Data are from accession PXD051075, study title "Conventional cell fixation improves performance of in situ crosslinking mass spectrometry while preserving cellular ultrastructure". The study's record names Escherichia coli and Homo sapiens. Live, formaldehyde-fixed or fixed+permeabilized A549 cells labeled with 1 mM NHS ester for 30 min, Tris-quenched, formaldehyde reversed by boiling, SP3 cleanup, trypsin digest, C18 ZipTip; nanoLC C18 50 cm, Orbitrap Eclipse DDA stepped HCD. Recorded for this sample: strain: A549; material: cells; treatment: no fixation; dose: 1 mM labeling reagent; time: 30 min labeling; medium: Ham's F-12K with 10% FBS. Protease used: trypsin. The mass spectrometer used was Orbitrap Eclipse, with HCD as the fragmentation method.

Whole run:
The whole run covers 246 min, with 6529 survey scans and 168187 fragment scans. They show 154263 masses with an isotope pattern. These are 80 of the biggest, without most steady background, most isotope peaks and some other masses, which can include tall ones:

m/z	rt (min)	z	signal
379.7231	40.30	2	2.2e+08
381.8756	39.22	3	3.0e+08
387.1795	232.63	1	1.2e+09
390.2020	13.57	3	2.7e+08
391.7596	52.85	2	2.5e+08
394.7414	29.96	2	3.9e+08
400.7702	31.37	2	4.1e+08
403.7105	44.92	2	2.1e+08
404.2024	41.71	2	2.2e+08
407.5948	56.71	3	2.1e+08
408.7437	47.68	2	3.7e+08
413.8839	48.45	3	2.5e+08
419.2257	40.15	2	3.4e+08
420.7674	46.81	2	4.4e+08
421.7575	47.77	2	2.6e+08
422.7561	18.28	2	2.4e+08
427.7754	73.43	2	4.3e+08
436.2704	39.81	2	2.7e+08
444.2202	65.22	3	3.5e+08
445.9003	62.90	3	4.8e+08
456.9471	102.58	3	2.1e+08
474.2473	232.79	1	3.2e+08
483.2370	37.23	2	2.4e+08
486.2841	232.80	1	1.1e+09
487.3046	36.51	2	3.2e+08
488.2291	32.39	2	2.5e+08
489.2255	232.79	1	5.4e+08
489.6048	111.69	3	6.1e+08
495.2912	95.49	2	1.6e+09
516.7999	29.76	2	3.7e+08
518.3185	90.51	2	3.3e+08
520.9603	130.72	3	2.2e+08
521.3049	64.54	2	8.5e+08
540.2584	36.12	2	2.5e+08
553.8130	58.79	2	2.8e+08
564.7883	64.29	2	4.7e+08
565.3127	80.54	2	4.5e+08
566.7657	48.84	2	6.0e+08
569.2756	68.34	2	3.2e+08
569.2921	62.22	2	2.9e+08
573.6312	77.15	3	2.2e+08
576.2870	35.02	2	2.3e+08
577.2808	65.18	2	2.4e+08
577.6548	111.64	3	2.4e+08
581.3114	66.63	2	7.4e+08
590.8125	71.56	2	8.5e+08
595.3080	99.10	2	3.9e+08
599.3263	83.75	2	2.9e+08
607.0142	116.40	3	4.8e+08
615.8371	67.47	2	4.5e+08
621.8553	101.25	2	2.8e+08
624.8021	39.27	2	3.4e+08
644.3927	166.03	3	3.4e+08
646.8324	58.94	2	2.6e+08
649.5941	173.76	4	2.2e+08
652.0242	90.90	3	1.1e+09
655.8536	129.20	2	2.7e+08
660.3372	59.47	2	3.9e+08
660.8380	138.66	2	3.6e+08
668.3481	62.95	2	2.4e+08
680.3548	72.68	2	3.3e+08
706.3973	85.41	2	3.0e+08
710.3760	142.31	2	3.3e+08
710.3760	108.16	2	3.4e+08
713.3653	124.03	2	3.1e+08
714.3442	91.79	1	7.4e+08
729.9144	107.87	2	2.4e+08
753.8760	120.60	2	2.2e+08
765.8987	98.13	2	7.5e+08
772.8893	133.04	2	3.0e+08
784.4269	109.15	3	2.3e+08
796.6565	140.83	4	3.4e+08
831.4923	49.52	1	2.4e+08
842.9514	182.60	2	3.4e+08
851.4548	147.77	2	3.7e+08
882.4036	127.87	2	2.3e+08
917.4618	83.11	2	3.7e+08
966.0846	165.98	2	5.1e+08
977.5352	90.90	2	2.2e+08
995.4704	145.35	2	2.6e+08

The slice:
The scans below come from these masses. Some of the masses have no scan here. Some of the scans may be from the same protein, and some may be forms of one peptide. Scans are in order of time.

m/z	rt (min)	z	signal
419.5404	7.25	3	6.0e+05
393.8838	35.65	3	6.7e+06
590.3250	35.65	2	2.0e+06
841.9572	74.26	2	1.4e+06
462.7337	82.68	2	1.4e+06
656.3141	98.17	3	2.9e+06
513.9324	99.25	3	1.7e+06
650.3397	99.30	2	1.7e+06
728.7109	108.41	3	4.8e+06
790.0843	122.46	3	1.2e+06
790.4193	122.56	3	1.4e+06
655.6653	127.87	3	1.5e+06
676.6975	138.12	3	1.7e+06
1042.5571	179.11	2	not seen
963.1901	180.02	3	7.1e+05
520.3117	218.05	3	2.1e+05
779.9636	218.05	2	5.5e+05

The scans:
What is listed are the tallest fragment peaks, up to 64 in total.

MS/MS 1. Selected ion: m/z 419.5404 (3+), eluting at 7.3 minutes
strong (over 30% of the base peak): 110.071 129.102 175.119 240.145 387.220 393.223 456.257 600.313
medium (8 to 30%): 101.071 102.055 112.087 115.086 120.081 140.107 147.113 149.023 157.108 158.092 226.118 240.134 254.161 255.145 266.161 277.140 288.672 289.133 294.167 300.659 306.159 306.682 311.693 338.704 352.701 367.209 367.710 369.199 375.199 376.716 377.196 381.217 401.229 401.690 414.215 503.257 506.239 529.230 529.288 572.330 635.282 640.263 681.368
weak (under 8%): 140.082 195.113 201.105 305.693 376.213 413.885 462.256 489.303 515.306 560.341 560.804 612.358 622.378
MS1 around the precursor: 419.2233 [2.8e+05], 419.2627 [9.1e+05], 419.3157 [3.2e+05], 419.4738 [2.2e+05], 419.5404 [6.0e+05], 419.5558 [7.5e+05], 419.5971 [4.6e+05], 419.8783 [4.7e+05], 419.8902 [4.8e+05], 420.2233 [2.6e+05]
Putative peptide: RPFQAQC[+57.0215]GHR, confident, 99%
From: TNF receptor-associated factor 2 (TRAF2, Q12933)
Peak annotations: 175.119 [y1]; 110.071 [immonium H]; 254.161 [b2]; 529.230 [y4]; 401.229 [b3]; 529.288 [b4]; 158.092 [y1-NH3]; 369.199 [y3]; 157.108 [y1-H2O]; 101.071 [immonium Q]; 120.081 [immonium F]; 640.263 [y5-NH3]; 112.087 [immonium R-NH3]
Probable second peptide in the scan: HRISKEEAMR, charge 3, m/z 419.56; its peaks: 294.167 [b2]; 306.159 [y2]; 377.196 [y3]; 506.239 [y4]; 622.378 [b5]; 635.282 [y5]

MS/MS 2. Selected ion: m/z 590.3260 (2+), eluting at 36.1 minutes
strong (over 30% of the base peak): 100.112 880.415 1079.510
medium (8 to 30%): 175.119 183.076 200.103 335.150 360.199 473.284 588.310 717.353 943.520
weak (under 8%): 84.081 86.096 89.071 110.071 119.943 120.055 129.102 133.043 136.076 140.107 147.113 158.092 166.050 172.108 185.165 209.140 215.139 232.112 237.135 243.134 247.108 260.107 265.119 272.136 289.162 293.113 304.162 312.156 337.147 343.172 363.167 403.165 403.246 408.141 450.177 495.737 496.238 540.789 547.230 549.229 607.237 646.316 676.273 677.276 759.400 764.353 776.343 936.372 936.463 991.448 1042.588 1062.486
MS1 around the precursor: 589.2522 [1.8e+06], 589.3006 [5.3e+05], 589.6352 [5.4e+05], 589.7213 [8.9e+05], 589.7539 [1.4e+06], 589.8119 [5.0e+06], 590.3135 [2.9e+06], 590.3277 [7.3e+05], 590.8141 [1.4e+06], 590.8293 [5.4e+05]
Putative peptide: HVK[+56.0262]LNVEER, tentative, 40%
From: Ephrin type-A receptor 2 (EPHA2, P29317), if the peptide is right
Peak annotations: 943.520 [y7]; 175.119 [y1]; 209.140 [a2]; 110.071 [immonium H]; 237.135 [b2]; 1042.588 [y8]; 759.400 [y6]; 86.096 [immonium L/I]; 304.162 [y2]; 403.246 [b3-H2O]; 646.316 [y5]; 158.092 [y1-NH3]

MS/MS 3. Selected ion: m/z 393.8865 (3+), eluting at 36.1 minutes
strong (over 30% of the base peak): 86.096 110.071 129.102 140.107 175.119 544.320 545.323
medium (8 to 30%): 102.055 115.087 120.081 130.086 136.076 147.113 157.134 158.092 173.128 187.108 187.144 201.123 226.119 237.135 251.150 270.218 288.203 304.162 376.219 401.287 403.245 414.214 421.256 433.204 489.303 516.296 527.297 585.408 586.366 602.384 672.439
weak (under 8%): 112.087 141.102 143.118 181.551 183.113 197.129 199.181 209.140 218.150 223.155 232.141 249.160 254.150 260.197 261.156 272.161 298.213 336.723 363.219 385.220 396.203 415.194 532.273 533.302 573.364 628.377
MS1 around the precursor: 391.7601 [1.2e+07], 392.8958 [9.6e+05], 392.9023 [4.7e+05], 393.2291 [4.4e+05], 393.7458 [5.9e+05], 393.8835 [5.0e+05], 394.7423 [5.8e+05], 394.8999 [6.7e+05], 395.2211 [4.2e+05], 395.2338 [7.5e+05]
Putative peptide: HVK[+56.0262]LNVEER, fairly confident, 90%
From: Ephrin type-A receptor 2 (EPHA2, P29317)
Peak annotations: 175.119 [y1]; 86.096 [immonium L/I]; 110.071 [immonium H]; 403.245 [b3-H2O]; 433.204 [y3]; 421.256 [b3]; 304.162 [y2]; 237.135 [b2]; 158.092 [y1-NH3]; 102.055 [immonium E]; 532.273 [y4]; 209.140 [a2]; 112.087 [immonium R-NH3]; 415.194 [y3-H2O]

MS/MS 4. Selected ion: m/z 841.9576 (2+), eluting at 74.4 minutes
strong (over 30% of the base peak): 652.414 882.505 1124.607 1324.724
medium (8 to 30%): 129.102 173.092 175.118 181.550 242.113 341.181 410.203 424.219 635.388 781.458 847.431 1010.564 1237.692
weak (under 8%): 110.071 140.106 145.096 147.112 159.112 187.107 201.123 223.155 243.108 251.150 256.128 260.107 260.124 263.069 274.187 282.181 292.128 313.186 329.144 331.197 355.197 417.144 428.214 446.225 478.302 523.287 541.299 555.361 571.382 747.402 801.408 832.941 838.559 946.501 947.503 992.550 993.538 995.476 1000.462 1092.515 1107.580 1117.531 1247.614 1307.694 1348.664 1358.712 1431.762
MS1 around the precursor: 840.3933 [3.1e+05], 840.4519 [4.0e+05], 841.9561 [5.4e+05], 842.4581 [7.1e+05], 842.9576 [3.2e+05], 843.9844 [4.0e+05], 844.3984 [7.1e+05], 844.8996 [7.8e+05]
Putative peptide: TASVSINQTEPPK[+56.0262]VR, fairly confident, 90%
From: Ephrin type-A receptor 2 (EPHA2, P29317)
Peak annotations: 652.414 [y5]; 1124.607 [y9]; 1324.724 [y11]; 882.505 [y7]; 781.458 [y6]; 1010.564 [y8]; 242.113 [b3-H2O]; 1237.692 [y10]; 175.118 [y1]; 173.092 [b2]; 341.181 [b4-H2O]; 635.388 [y5-NH3]; 260.124 [b3]; 274.187 [y2]; 428.214 [b5-H2O]; 1107.580 [y9-NH3]; 555.361 [y4]; 159.112 [int SV-CO]; 145.096 [a2]; 993.538 [y8-NH3]; 187.107 [int SV]; 747.402 [y13-NH3^2]; 992.550 [y8-H2O]; 243.108 [int NQ]; 201.123 [int SI]; 541.299 [b6-H2O]; 1307.694 [y11-NH3]; 282.181 [int PK[+56.0262]]; 801.408 [b8]; 446.225 [b5]; 478.302 [int PPK[+56.0262]V]

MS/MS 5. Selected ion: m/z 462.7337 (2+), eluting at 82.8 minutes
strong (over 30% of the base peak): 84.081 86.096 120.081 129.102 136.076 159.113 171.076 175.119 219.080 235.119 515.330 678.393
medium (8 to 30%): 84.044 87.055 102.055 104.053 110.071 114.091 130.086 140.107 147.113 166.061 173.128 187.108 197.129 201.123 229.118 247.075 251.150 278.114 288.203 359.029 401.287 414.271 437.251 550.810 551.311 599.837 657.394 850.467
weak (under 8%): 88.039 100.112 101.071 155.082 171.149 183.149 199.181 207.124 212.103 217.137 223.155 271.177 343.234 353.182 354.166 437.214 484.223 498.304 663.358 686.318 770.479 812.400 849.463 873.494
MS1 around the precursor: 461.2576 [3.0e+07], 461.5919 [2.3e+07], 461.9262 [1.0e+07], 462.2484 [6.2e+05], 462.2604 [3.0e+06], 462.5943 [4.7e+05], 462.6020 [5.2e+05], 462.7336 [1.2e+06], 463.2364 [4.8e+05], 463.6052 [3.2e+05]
Putative peptide: DMYNIIR, fairly confident, 85%
From: Holocytochrome c-type synthase (HCCS, P53701)
Peak annotations: 86.096 [immonium L/I]; 678.393 [y5]; 219.080 [a2]; 175.119 [y1]; 136.076 [immonium Y]; 515.330 [y4]; 104.053 [immonium M]; 401.287 [y3]; 247.075 [b2]; 288.203 [y2]; 87.055 [immonium N]; 498.304 [y4-NH3]; 271.177 [y2-NH3]; 88.039 [a1]

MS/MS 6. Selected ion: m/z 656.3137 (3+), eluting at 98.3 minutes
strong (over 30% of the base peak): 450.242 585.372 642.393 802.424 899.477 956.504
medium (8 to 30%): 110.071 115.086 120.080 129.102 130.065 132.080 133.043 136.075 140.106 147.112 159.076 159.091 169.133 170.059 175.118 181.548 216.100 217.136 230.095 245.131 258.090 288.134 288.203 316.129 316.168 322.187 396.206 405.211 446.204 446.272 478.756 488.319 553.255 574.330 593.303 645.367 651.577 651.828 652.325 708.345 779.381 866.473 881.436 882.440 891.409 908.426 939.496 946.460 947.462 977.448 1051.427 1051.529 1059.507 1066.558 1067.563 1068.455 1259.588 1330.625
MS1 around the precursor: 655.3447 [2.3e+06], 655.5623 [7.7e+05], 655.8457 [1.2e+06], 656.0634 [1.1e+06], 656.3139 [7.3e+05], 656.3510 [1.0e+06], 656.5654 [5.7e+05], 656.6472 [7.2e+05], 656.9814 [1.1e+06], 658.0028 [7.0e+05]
Putative peptide: WEALHAAEC[+57.0215]PC[+57.0215]GPSLIR, confident, 99%
From: Holocytochrome c-type synthase (HCCS, P53701)
Peak annotations: 899.477 [y8]; 642.393 [y6]; 450.242 [y8^2]; 585.372 [y5]; 802.424 [y7]; 159.091 [immonium W]; 1068.455 [b9]; 175.118 [y1]; 908.426 [b8]; 133.043 [immonium C(cam)]; 230.095 [int C[+57.0215]P-CO]; 258.090 [int C[+57.0215]P]; 708.345 [b6]; 322.187 [int ALH]; 110.071 [immonium H]; 779.381 [b7]; 316.129 [b2]; 1059.507 [y9]; 488.319 [y4]; 1259.588 [y11]; 1330.625 [y12]; 288.203 [y2]; 288.134 [a2]

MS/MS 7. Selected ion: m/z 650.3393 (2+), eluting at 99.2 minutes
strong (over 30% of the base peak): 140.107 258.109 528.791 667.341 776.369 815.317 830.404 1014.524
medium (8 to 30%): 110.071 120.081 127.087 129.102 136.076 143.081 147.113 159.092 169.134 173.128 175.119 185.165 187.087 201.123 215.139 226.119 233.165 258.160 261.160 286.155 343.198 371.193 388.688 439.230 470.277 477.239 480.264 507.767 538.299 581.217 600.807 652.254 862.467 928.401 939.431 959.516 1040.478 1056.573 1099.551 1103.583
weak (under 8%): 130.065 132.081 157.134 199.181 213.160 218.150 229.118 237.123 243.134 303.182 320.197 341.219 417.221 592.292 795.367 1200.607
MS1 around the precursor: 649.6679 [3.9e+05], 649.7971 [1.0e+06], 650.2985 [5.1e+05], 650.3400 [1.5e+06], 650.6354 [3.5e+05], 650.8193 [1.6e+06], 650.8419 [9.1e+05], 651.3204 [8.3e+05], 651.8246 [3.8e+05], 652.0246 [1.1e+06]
Putative peptide: VWK[+56.0262]YEVTYR, fairly confident, 90%
From: Ephrin type-A receptor 2 (EPHA2, P29317)
Peak annotations: 830.404 [y6]; 1014.524 [y7]; 667.341 [y5]; 175.119 [y1]; 159.092 [immonium W]; 258.160 [a2]; 470.277 [b3]; 538.299 [y4]; 286.155 [b2]; 136.076 [immonium Y]; 600.807 [y8^2]; 439.230 [y3]; 477.239 [int K[+56.0262]YE]; 507.767 [y7^2]; 592.292 [y8-NH3^2]; 1200.607 [y8]

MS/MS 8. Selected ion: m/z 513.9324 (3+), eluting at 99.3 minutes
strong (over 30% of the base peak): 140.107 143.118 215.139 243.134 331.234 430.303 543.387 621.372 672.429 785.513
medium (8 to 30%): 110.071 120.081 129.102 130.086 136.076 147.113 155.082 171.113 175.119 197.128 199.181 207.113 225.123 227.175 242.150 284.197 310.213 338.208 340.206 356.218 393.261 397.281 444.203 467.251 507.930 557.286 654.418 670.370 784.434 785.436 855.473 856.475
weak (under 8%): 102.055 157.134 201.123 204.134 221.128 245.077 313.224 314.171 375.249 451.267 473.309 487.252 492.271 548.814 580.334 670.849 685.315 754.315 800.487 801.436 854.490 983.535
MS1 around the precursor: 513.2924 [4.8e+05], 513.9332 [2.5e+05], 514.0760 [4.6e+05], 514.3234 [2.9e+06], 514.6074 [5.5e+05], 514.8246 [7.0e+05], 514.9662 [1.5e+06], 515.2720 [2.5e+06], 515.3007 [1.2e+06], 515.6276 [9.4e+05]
Putative peptide: QADEIEK[+56.0262]ILC[+57.0215]HK, tentative, 40%
From: Actin-related protein 2/3 complex subunit 4 (ARPC4, P59998), if the peptide is right
Peak annotations: 129.102 [y1-H2O]; 147.113 [y1]; 557.286 [y4]; 130.086 [y1-NH3]; 670.370 [y5]; 507.930 [prec-H2O^3]; 110.071 [immonium H]; 444.203 [y3]; 102.055 [immonium E]; 983.535 [y7]; 492.271 [y7^2]; 670.849 [y10^2]; 548.814 [y8^2]; 854.490 [y6]

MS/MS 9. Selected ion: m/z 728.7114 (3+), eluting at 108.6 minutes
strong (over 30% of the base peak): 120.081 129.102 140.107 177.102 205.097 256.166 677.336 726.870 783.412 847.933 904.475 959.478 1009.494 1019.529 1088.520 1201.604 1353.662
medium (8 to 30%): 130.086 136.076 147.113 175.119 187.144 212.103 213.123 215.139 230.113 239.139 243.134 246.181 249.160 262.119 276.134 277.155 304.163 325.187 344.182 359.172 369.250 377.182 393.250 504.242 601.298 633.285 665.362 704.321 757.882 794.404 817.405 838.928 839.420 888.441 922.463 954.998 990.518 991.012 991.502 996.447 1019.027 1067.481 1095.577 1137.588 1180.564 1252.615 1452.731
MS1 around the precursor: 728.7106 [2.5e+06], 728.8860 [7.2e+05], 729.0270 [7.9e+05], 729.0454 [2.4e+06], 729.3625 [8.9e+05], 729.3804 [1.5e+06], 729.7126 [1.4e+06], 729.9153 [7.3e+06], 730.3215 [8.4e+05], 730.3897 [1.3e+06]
Putative peptide: FGATLEIVTDKSQEGSQFVK, confident, 99%
From: Eukaryotic peptide chain release factor subunit 1 (ETF1, P62495)
Peak annotations: 120.081 [immonium F]; 205.097 [b2]; 847.933 [y15^2]; 726.870 [y13^2]; 177.102 [a2]; 1009.494 [y9]; 1353.662 [y12]; 129.102 [y1-H2O]; 783.412 [y14^2]; 677.336 [y12^2]; 1019.529 [y19^2 iso1]; 904.475 [y16^2]; 243.134 [int LE]; 276.134 [b3]; 839.420 [y15-NH3^2]; 215.139 [int TL]; 954.998 [y17^2]; 359.172 [b4-H2O]; 1019.027 [y19^2]; 147.113 [y1]; 665.362 [y6]; 991.012 [y18^2 iso1]; 1452.731 [y13]; 794.404 [y7]; 1252.615 [y11]; 246.181 [y2]; 1137.588 [y10]; 377.182 [b4]; 990.518 [y18^2]; 187.144 [int TL-CO]; 344.182 [int TLE]; 838.928 [y15-H2O^2]; 130.086 [y1-NH3]; 230.113 [int GAT]; 601.298 [b6-H2O]; 393.250 [y3]; 922.463 [y8]; 212.103 [int GAT-H2O]

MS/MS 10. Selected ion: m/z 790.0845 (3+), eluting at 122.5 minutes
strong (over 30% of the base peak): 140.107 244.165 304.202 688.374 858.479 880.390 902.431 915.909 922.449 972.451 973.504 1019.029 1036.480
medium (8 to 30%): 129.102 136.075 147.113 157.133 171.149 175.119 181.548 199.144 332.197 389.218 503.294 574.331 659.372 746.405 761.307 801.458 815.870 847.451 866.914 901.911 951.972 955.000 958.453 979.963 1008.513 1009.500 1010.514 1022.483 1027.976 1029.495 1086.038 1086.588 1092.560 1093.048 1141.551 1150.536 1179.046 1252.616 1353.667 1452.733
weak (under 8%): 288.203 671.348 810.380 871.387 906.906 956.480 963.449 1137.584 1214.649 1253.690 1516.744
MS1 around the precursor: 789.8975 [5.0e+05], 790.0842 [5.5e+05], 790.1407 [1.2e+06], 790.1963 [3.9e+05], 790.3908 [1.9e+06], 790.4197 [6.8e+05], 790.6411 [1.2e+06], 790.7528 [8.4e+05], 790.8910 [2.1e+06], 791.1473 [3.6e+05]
Compared with scan 9, the neutral mass is about 184.12 Da heavier. The peaks in common include scan 9's y1, y9, y10, y11, y12, y13, y17^2 and y19^2. Moved by the same mass: scan 9's b2 to 389.218 (b3 here).
Putative peptide: K[+56.0262]FGATLEIVTDKSQEGSQFVK, fairly confident, 90%
From: Eukaryotic peptide chain release factor subunit 1 (ETF1, P62495)
Peak annotations: 304.202 [a2]; 1019.029 [y19^2]; 503.294 [y4-H2O]; 1010.514 [y19-NH3^2]; 1353.667 [y12]; 129.102 [y1-H2O]; 1009.500 [y9]; 332.197 [b2]; 1092.560 [y20^2]; 389.218 [b3]; 1452.733 [y13]; 147.113 [y1]; 955.000 [y17^2]; 1252.616 [y11]; 157.133 [a1]; 1137.584 [y10]

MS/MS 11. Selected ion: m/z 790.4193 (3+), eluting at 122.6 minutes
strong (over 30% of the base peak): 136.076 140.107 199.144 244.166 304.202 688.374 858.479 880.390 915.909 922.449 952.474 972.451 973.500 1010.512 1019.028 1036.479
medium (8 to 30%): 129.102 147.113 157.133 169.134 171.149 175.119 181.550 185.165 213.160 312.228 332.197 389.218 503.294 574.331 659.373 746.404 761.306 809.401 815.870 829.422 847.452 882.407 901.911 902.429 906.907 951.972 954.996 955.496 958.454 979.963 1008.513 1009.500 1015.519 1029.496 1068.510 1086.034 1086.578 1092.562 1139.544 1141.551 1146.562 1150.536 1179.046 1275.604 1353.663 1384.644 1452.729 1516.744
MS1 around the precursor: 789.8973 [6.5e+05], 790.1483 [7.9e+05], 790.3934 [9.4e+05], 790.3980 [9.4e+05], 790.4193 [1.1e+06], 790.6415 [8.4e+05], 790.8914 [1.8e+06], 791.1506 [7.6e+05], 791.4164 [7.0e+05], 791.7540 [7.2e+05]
Putative peptide: K[+56.0262]FGATLEIVTDKSQEGSQFVK picked at isotope +1, tentative, 40%
From: Eukaryotic peptide chain release factor subunit 1 (ETF1, P62495), if the peptide is right
Peak annotations: 304.202 [a2]; 1019.028 [y19^2]; 1010.512 [y19-NH3^2]; 503.294 [y4-H2O]; 1353.663 [y12]; 1009.500 [y9]; 129.102 [y1-H2O]; 955.496 [y17^2 iso1]; 389.218 [b3]; 332.197 [b2]; 147.113 [y1]; 1452.729 [y13]; 1092.562 [y20^2]; 157.133 [a1]; 954.996 [y17^2]

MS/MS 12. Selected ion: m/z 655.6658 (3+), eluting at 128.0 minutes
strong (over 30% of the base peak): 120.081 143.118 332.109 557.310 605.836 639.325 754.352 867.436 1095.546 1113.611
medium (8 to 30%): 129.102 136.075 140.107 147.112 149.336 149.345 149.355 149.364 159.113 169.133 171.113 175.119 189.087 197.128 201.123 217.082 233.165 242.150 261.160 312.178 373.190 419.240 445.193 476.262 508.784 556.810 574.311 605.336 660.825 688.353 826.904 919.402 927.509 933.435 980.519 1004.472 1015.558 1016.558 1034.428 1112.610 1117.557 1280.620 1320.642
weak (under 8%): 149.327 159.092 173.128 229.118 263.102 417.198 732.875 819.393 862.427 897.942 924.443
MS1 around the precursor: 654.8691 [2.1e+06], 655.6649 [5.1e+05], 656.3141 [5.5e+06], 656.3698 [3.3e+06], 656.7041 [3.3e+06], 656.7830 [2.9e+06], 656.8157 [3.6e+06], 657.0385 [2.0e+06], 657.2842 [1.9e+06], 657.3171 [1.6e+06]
Putative peptide: GIAAGMK[+56.0262]YLANMNYVHR, fairly confident, 90%
From: Ephrin type-A receptor 2 (EPHA2, P29317)
Peak annotations: 639.325 [b12^2]; 143.118 [a2]; 1004.472 [y8]; 171.113 [b2]; 1280.620 [y10]; 1117.557 [y9]; 242.150 [b3]; 175.119 [y1]; 933.435 [y7]; 373.190 [int GMK[+56.0262]]; 136.075 [immonium Y]; 826.904 [y13^2]; 688.353 [y5]; 312.178 [y2]; 574.311 [y4]; 819.393 [y6]; 732.875 [y11^2]; 897.942 [y15^2]; 862.427 [y14^2]

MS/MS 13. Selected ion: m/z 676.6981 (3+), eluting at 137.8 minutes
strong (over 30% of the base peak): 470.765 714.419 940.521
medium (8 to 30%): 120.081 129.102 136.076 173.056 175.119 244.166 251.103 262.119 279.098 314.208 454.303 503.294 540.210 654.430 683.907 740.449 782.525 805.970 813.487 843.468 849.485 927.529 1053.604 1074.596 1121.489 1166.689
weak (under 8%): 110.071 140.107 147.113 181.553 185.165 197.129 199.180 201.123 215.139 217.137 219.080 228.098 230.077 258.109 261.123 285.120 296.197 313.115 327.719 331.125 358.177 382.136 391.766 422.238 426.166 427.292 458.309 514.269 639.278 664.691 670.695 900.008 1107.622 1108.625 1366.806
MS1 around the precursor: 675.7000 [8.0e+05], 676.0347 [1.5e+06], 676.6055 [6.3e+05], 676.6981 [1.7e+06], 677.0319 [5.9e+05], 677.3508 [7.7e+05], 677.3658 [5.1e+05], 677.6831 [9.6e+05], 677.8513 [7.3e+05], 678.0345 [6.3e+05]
Putative peptide: GN[+0.9840]GTSMISLIIPPKDQISR, confident, 98%
From: Eukaryotic peptide chain release factor subunit 1 (ETF1, P62495)
Peak annotations: 940.521 [y8]; 470.765 [y8^2]; 1053.604 [y9]; 849.485 [y15^2]; 683.907 [y12^2]; 843.468 [y7]; 740.449 [y13^2]; 805.970 [y14^2]; 173.056 [b2]; 314.208 [int ISL]; 1166.689 [y10]; 503.294 [y4]; 175.119 [y1]; 201.123 [int IS]; 422.238 [y7^2]; 427.292 [int ISLI]; 296.197 [int ISL-H2O]; 313.115 [b4-H2O]; 900.008 [y16^2]; 1366.806 [y12]; 670.695 [prec-H2O^3]; 331.125 [b4]; 230.077 [b3]; 219.080 [int SM]

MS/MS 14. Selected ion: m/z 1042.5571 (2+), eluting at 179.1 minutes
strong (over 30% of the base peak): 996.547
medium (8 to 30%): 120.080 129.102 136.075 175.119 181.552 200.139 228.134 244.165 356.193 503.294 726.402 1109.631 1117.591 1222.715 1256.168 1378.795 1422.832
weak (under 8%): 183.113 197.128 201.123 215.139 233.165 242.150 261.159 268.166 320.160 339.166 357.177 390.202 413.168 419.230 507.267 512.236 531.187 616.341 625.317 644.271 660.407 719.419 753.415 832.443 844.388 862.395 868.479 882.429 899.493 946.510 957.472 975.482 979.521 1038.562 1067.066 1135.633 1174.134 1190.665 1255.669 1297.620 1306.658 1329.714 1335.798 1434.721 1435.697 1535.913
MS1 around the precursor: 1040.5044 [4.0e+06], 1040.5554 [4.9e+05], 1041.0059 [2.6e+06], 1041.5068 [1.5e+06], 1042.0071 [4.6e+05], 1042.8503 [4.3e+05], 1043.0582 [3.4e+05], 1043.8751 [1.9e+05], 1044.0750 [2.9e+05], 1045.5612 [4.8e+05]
Relative to scan 13, this peptide measures about 56.03 Da heavier. Shared peaks include that scan's y1 and y4. Shifted by that mass: scan 13's y7 to 899.493, y8 to 996.547, y9 to 1109.631, y10 to 1222.715, y12 to 1422.832.
Putative peptide: GN[+0.9840]GTSMISLIIPPK[+56.0262]DQISR, fairly confident, 90%
From: Eukaryotic peptide chain release factor subunit 1 (ETF1, P62495)
Peak annotations: 996.547 [y8]; 1109.631 [y9]; 1422.832 [y12]; 1222.715 [y10]; 503.294 [y4]; 175.119 [y1]; 1535.913 [y13]; 1335.798 [y11]; 242.150 [int QI]; 201.123 [int IS]; 979.521 [y8-NH3]; 975.482 [b10]; 862.395 [b9]; 957.472 [b10-H2O]; 644.271 [b7-H2O]; 183.113 [int IS-H2O]; 844.388 [b9-H2O]; 531.187 [b6-H2O]; 899.493 [y7]; 357.177 [int DQI]

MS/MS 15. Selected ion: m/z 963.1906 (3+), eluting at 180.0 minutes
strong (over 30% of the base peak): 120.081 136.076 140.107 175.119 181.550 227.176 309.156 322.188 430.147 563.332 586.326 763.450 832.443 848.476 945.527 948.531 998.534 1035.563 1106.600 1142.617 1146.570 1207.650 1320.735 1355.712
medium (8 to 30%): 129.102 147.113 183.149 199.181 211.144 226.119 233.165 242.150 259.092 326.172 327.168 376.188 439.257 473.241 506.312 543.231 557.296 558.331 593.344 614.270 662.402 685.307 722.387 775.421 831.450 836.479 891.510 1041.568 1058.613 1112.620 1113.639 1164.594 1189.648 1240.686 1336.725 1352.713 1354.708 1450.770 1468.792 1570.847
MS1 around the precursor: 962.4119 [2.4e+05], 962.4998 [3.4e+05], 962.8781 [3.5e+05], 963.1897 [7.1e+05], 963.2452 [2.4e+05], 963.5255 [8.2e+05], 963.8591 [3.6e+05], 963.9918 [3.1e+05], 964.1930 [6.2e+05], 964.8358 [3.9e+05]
Putative peptide: FLDPLPTSGITPGATVLTASGQTVGK[+56.0262]FR, fairly confident, 90%
From: Iron-sulfur cluster assembly factor IBA57, mitochondrial (IBA57, Q5T440)
Peak annotations: 322.188 [y2]; 1035.563 [y9]; 948.531 [y8]; 563.332 [y4]; 1207.650 [y11]; 1106.600 [y10]; 175.119 [y1]; 586.326 [b5]; 1142.617 [b11]; 1320.735 [y12]; 763.450 [y6]; 120.081 [immonium F]; 662.402 [y5]; 376.188 [b3]; 1041.568 [b10]; 1450.770 [b15-H2O]; 891.510 [y7]; 1189.648 [y11-H2O]; 326.172 [int LDP]; 226.119 [int PGA]; 211.144 [int PL]; 327.168 [int TPGA]; 557.296 [int PTSGIT]; 183.149 [int PL-CO]; 233.165 [a2]; 473.241 [b4]; 558.331 [a5]; 242.150 [int GK[+56.0262]]; 439.257 [int LDPL]; 506.312 [y3]

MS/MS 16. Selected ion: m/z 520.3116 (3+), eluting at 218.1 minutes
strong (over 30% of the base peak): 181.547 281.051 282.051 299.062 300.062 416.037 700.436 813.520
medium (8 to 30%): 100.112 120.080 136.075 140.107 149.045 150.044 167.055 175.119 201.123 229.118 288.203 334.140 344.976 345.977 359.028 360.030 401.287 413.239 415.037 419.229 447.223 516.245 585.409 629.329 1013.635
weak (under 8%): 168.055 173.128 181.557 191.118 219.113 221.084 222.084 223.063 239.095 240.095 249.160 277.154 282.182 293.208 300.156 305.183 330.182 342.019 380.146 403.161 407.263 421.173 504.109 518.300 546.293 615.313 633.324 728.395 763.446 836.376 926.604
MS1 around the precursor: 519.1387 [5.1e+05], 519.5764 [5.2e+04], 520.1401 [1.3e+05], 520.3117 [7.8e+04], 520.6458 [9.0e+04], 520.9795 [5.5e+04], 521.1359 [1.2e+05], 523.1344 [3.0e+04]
Putative peptide: FADIVSILDK[+56.0262]LIR, fairly confident, 90%
From: Ephrin type-A receptor 2 (EPHA2, P29317)
Peak annotations: 700.436 [y5]; 813.520 [y6]; 585.409 [y4]; 120.080 [immonium F]; 334.140 [b3]; 175.119 [y1]; 401.287 [y3]; 288.203 [y2]; 419.229 [a4]; 1013.635 [y8]; 447.223 [b4]; 413.239 [int LDK[+56.0262]]; 191.118 [a2]; 300.156 [int ADI]; 615.313 [b6-H2O]; 407.263 [y6^2]; 546.293 [b5]; 728.395 [b7-H2O]; 633.324 [b6]; 926.604 [y7]; 518.300 [a5]; 219.113 [b2]; 293.208 [y4^2]

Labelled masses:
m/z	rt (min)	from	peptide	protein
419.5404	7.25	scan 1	RPFQAQC[+57.0215]GHR	TRAF2
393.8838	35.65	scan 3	HVK[+56.0262]LNVEER	EPHA2
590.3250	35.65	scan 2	HVK[+56.0262]LNVEER (only a guess)	EPHA2, if the peptide is right
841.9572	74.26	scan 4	TASVSINQTEPPK[+56.0262]VR	EPHA2
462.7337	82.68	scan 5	DMYNIIR	HCCS
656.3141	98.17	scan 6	WEALHAAEC[+57.0215]PC[+57.0215]GPSLIR	HCCS
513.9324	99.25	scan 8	QADEIEK[+56.0262]ILC[+57.0215]HK (only a guess)	ARPC4, if the peptide is right
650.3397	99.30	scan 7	VWK[+56.0262]YEVTYR	EPHA2
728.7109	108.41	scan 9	FGATLEIVTDKSQEGSQFVK	ETF1
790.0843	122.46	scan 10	K[+56.0262]FGATLEIVTDKSQEGSQFVK	ETF1
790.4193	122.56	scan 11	K[+56.0262]FGATLEIVTDKSQEGSQFVK picked at isotope +1 (only a guess)	ETF1, if the peptide is right
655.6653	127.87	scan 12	GIAAGMK[+56.0262]YLANMNYVHR	EPHA2
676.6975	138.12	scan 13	GN[+0.9840]GTSMISLIIPPKDQISR	ETF1
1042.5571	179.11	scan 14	GN[+0.9840]GTSMISLIIPPK[+56.0262]DQISR	ETF1
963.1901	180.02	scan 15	FLDPLPTSGITPGATVLTASGQTVGK[+56.0262]FR	IBA57
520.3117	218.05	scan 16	FADIVSILDK[+56.0262]LIR	EPHA2
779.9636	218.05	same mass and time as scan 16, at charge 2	FADIVSILDK[+56.0262]LIR	EPHA2

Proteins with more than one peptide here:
- Scans 3, 4, 7, 12 and 16: 5 peptides of Ephrin type-A receptor 2 (EPHA2, P29317). These scans cover residues 160-168, 429-443, 466-474, 722-738 and 864-876 of its 976 residues. Scan 2 may belong here too.
- Scans 5 and 6: 2 peptides of Holocytochrome c-type synthase (HCCS, P53701). These scans cover residues 146-152 and 168-184 of its 268 residues.
- Scans 9, 10, 13 and 14: 3 peptides of Eukaryotic peptide chain release factor subunit 1 (ETF1, P62495). These scans cover residues 29-47 and 384-404 of its 437 residues. Scan 11 may belong here too.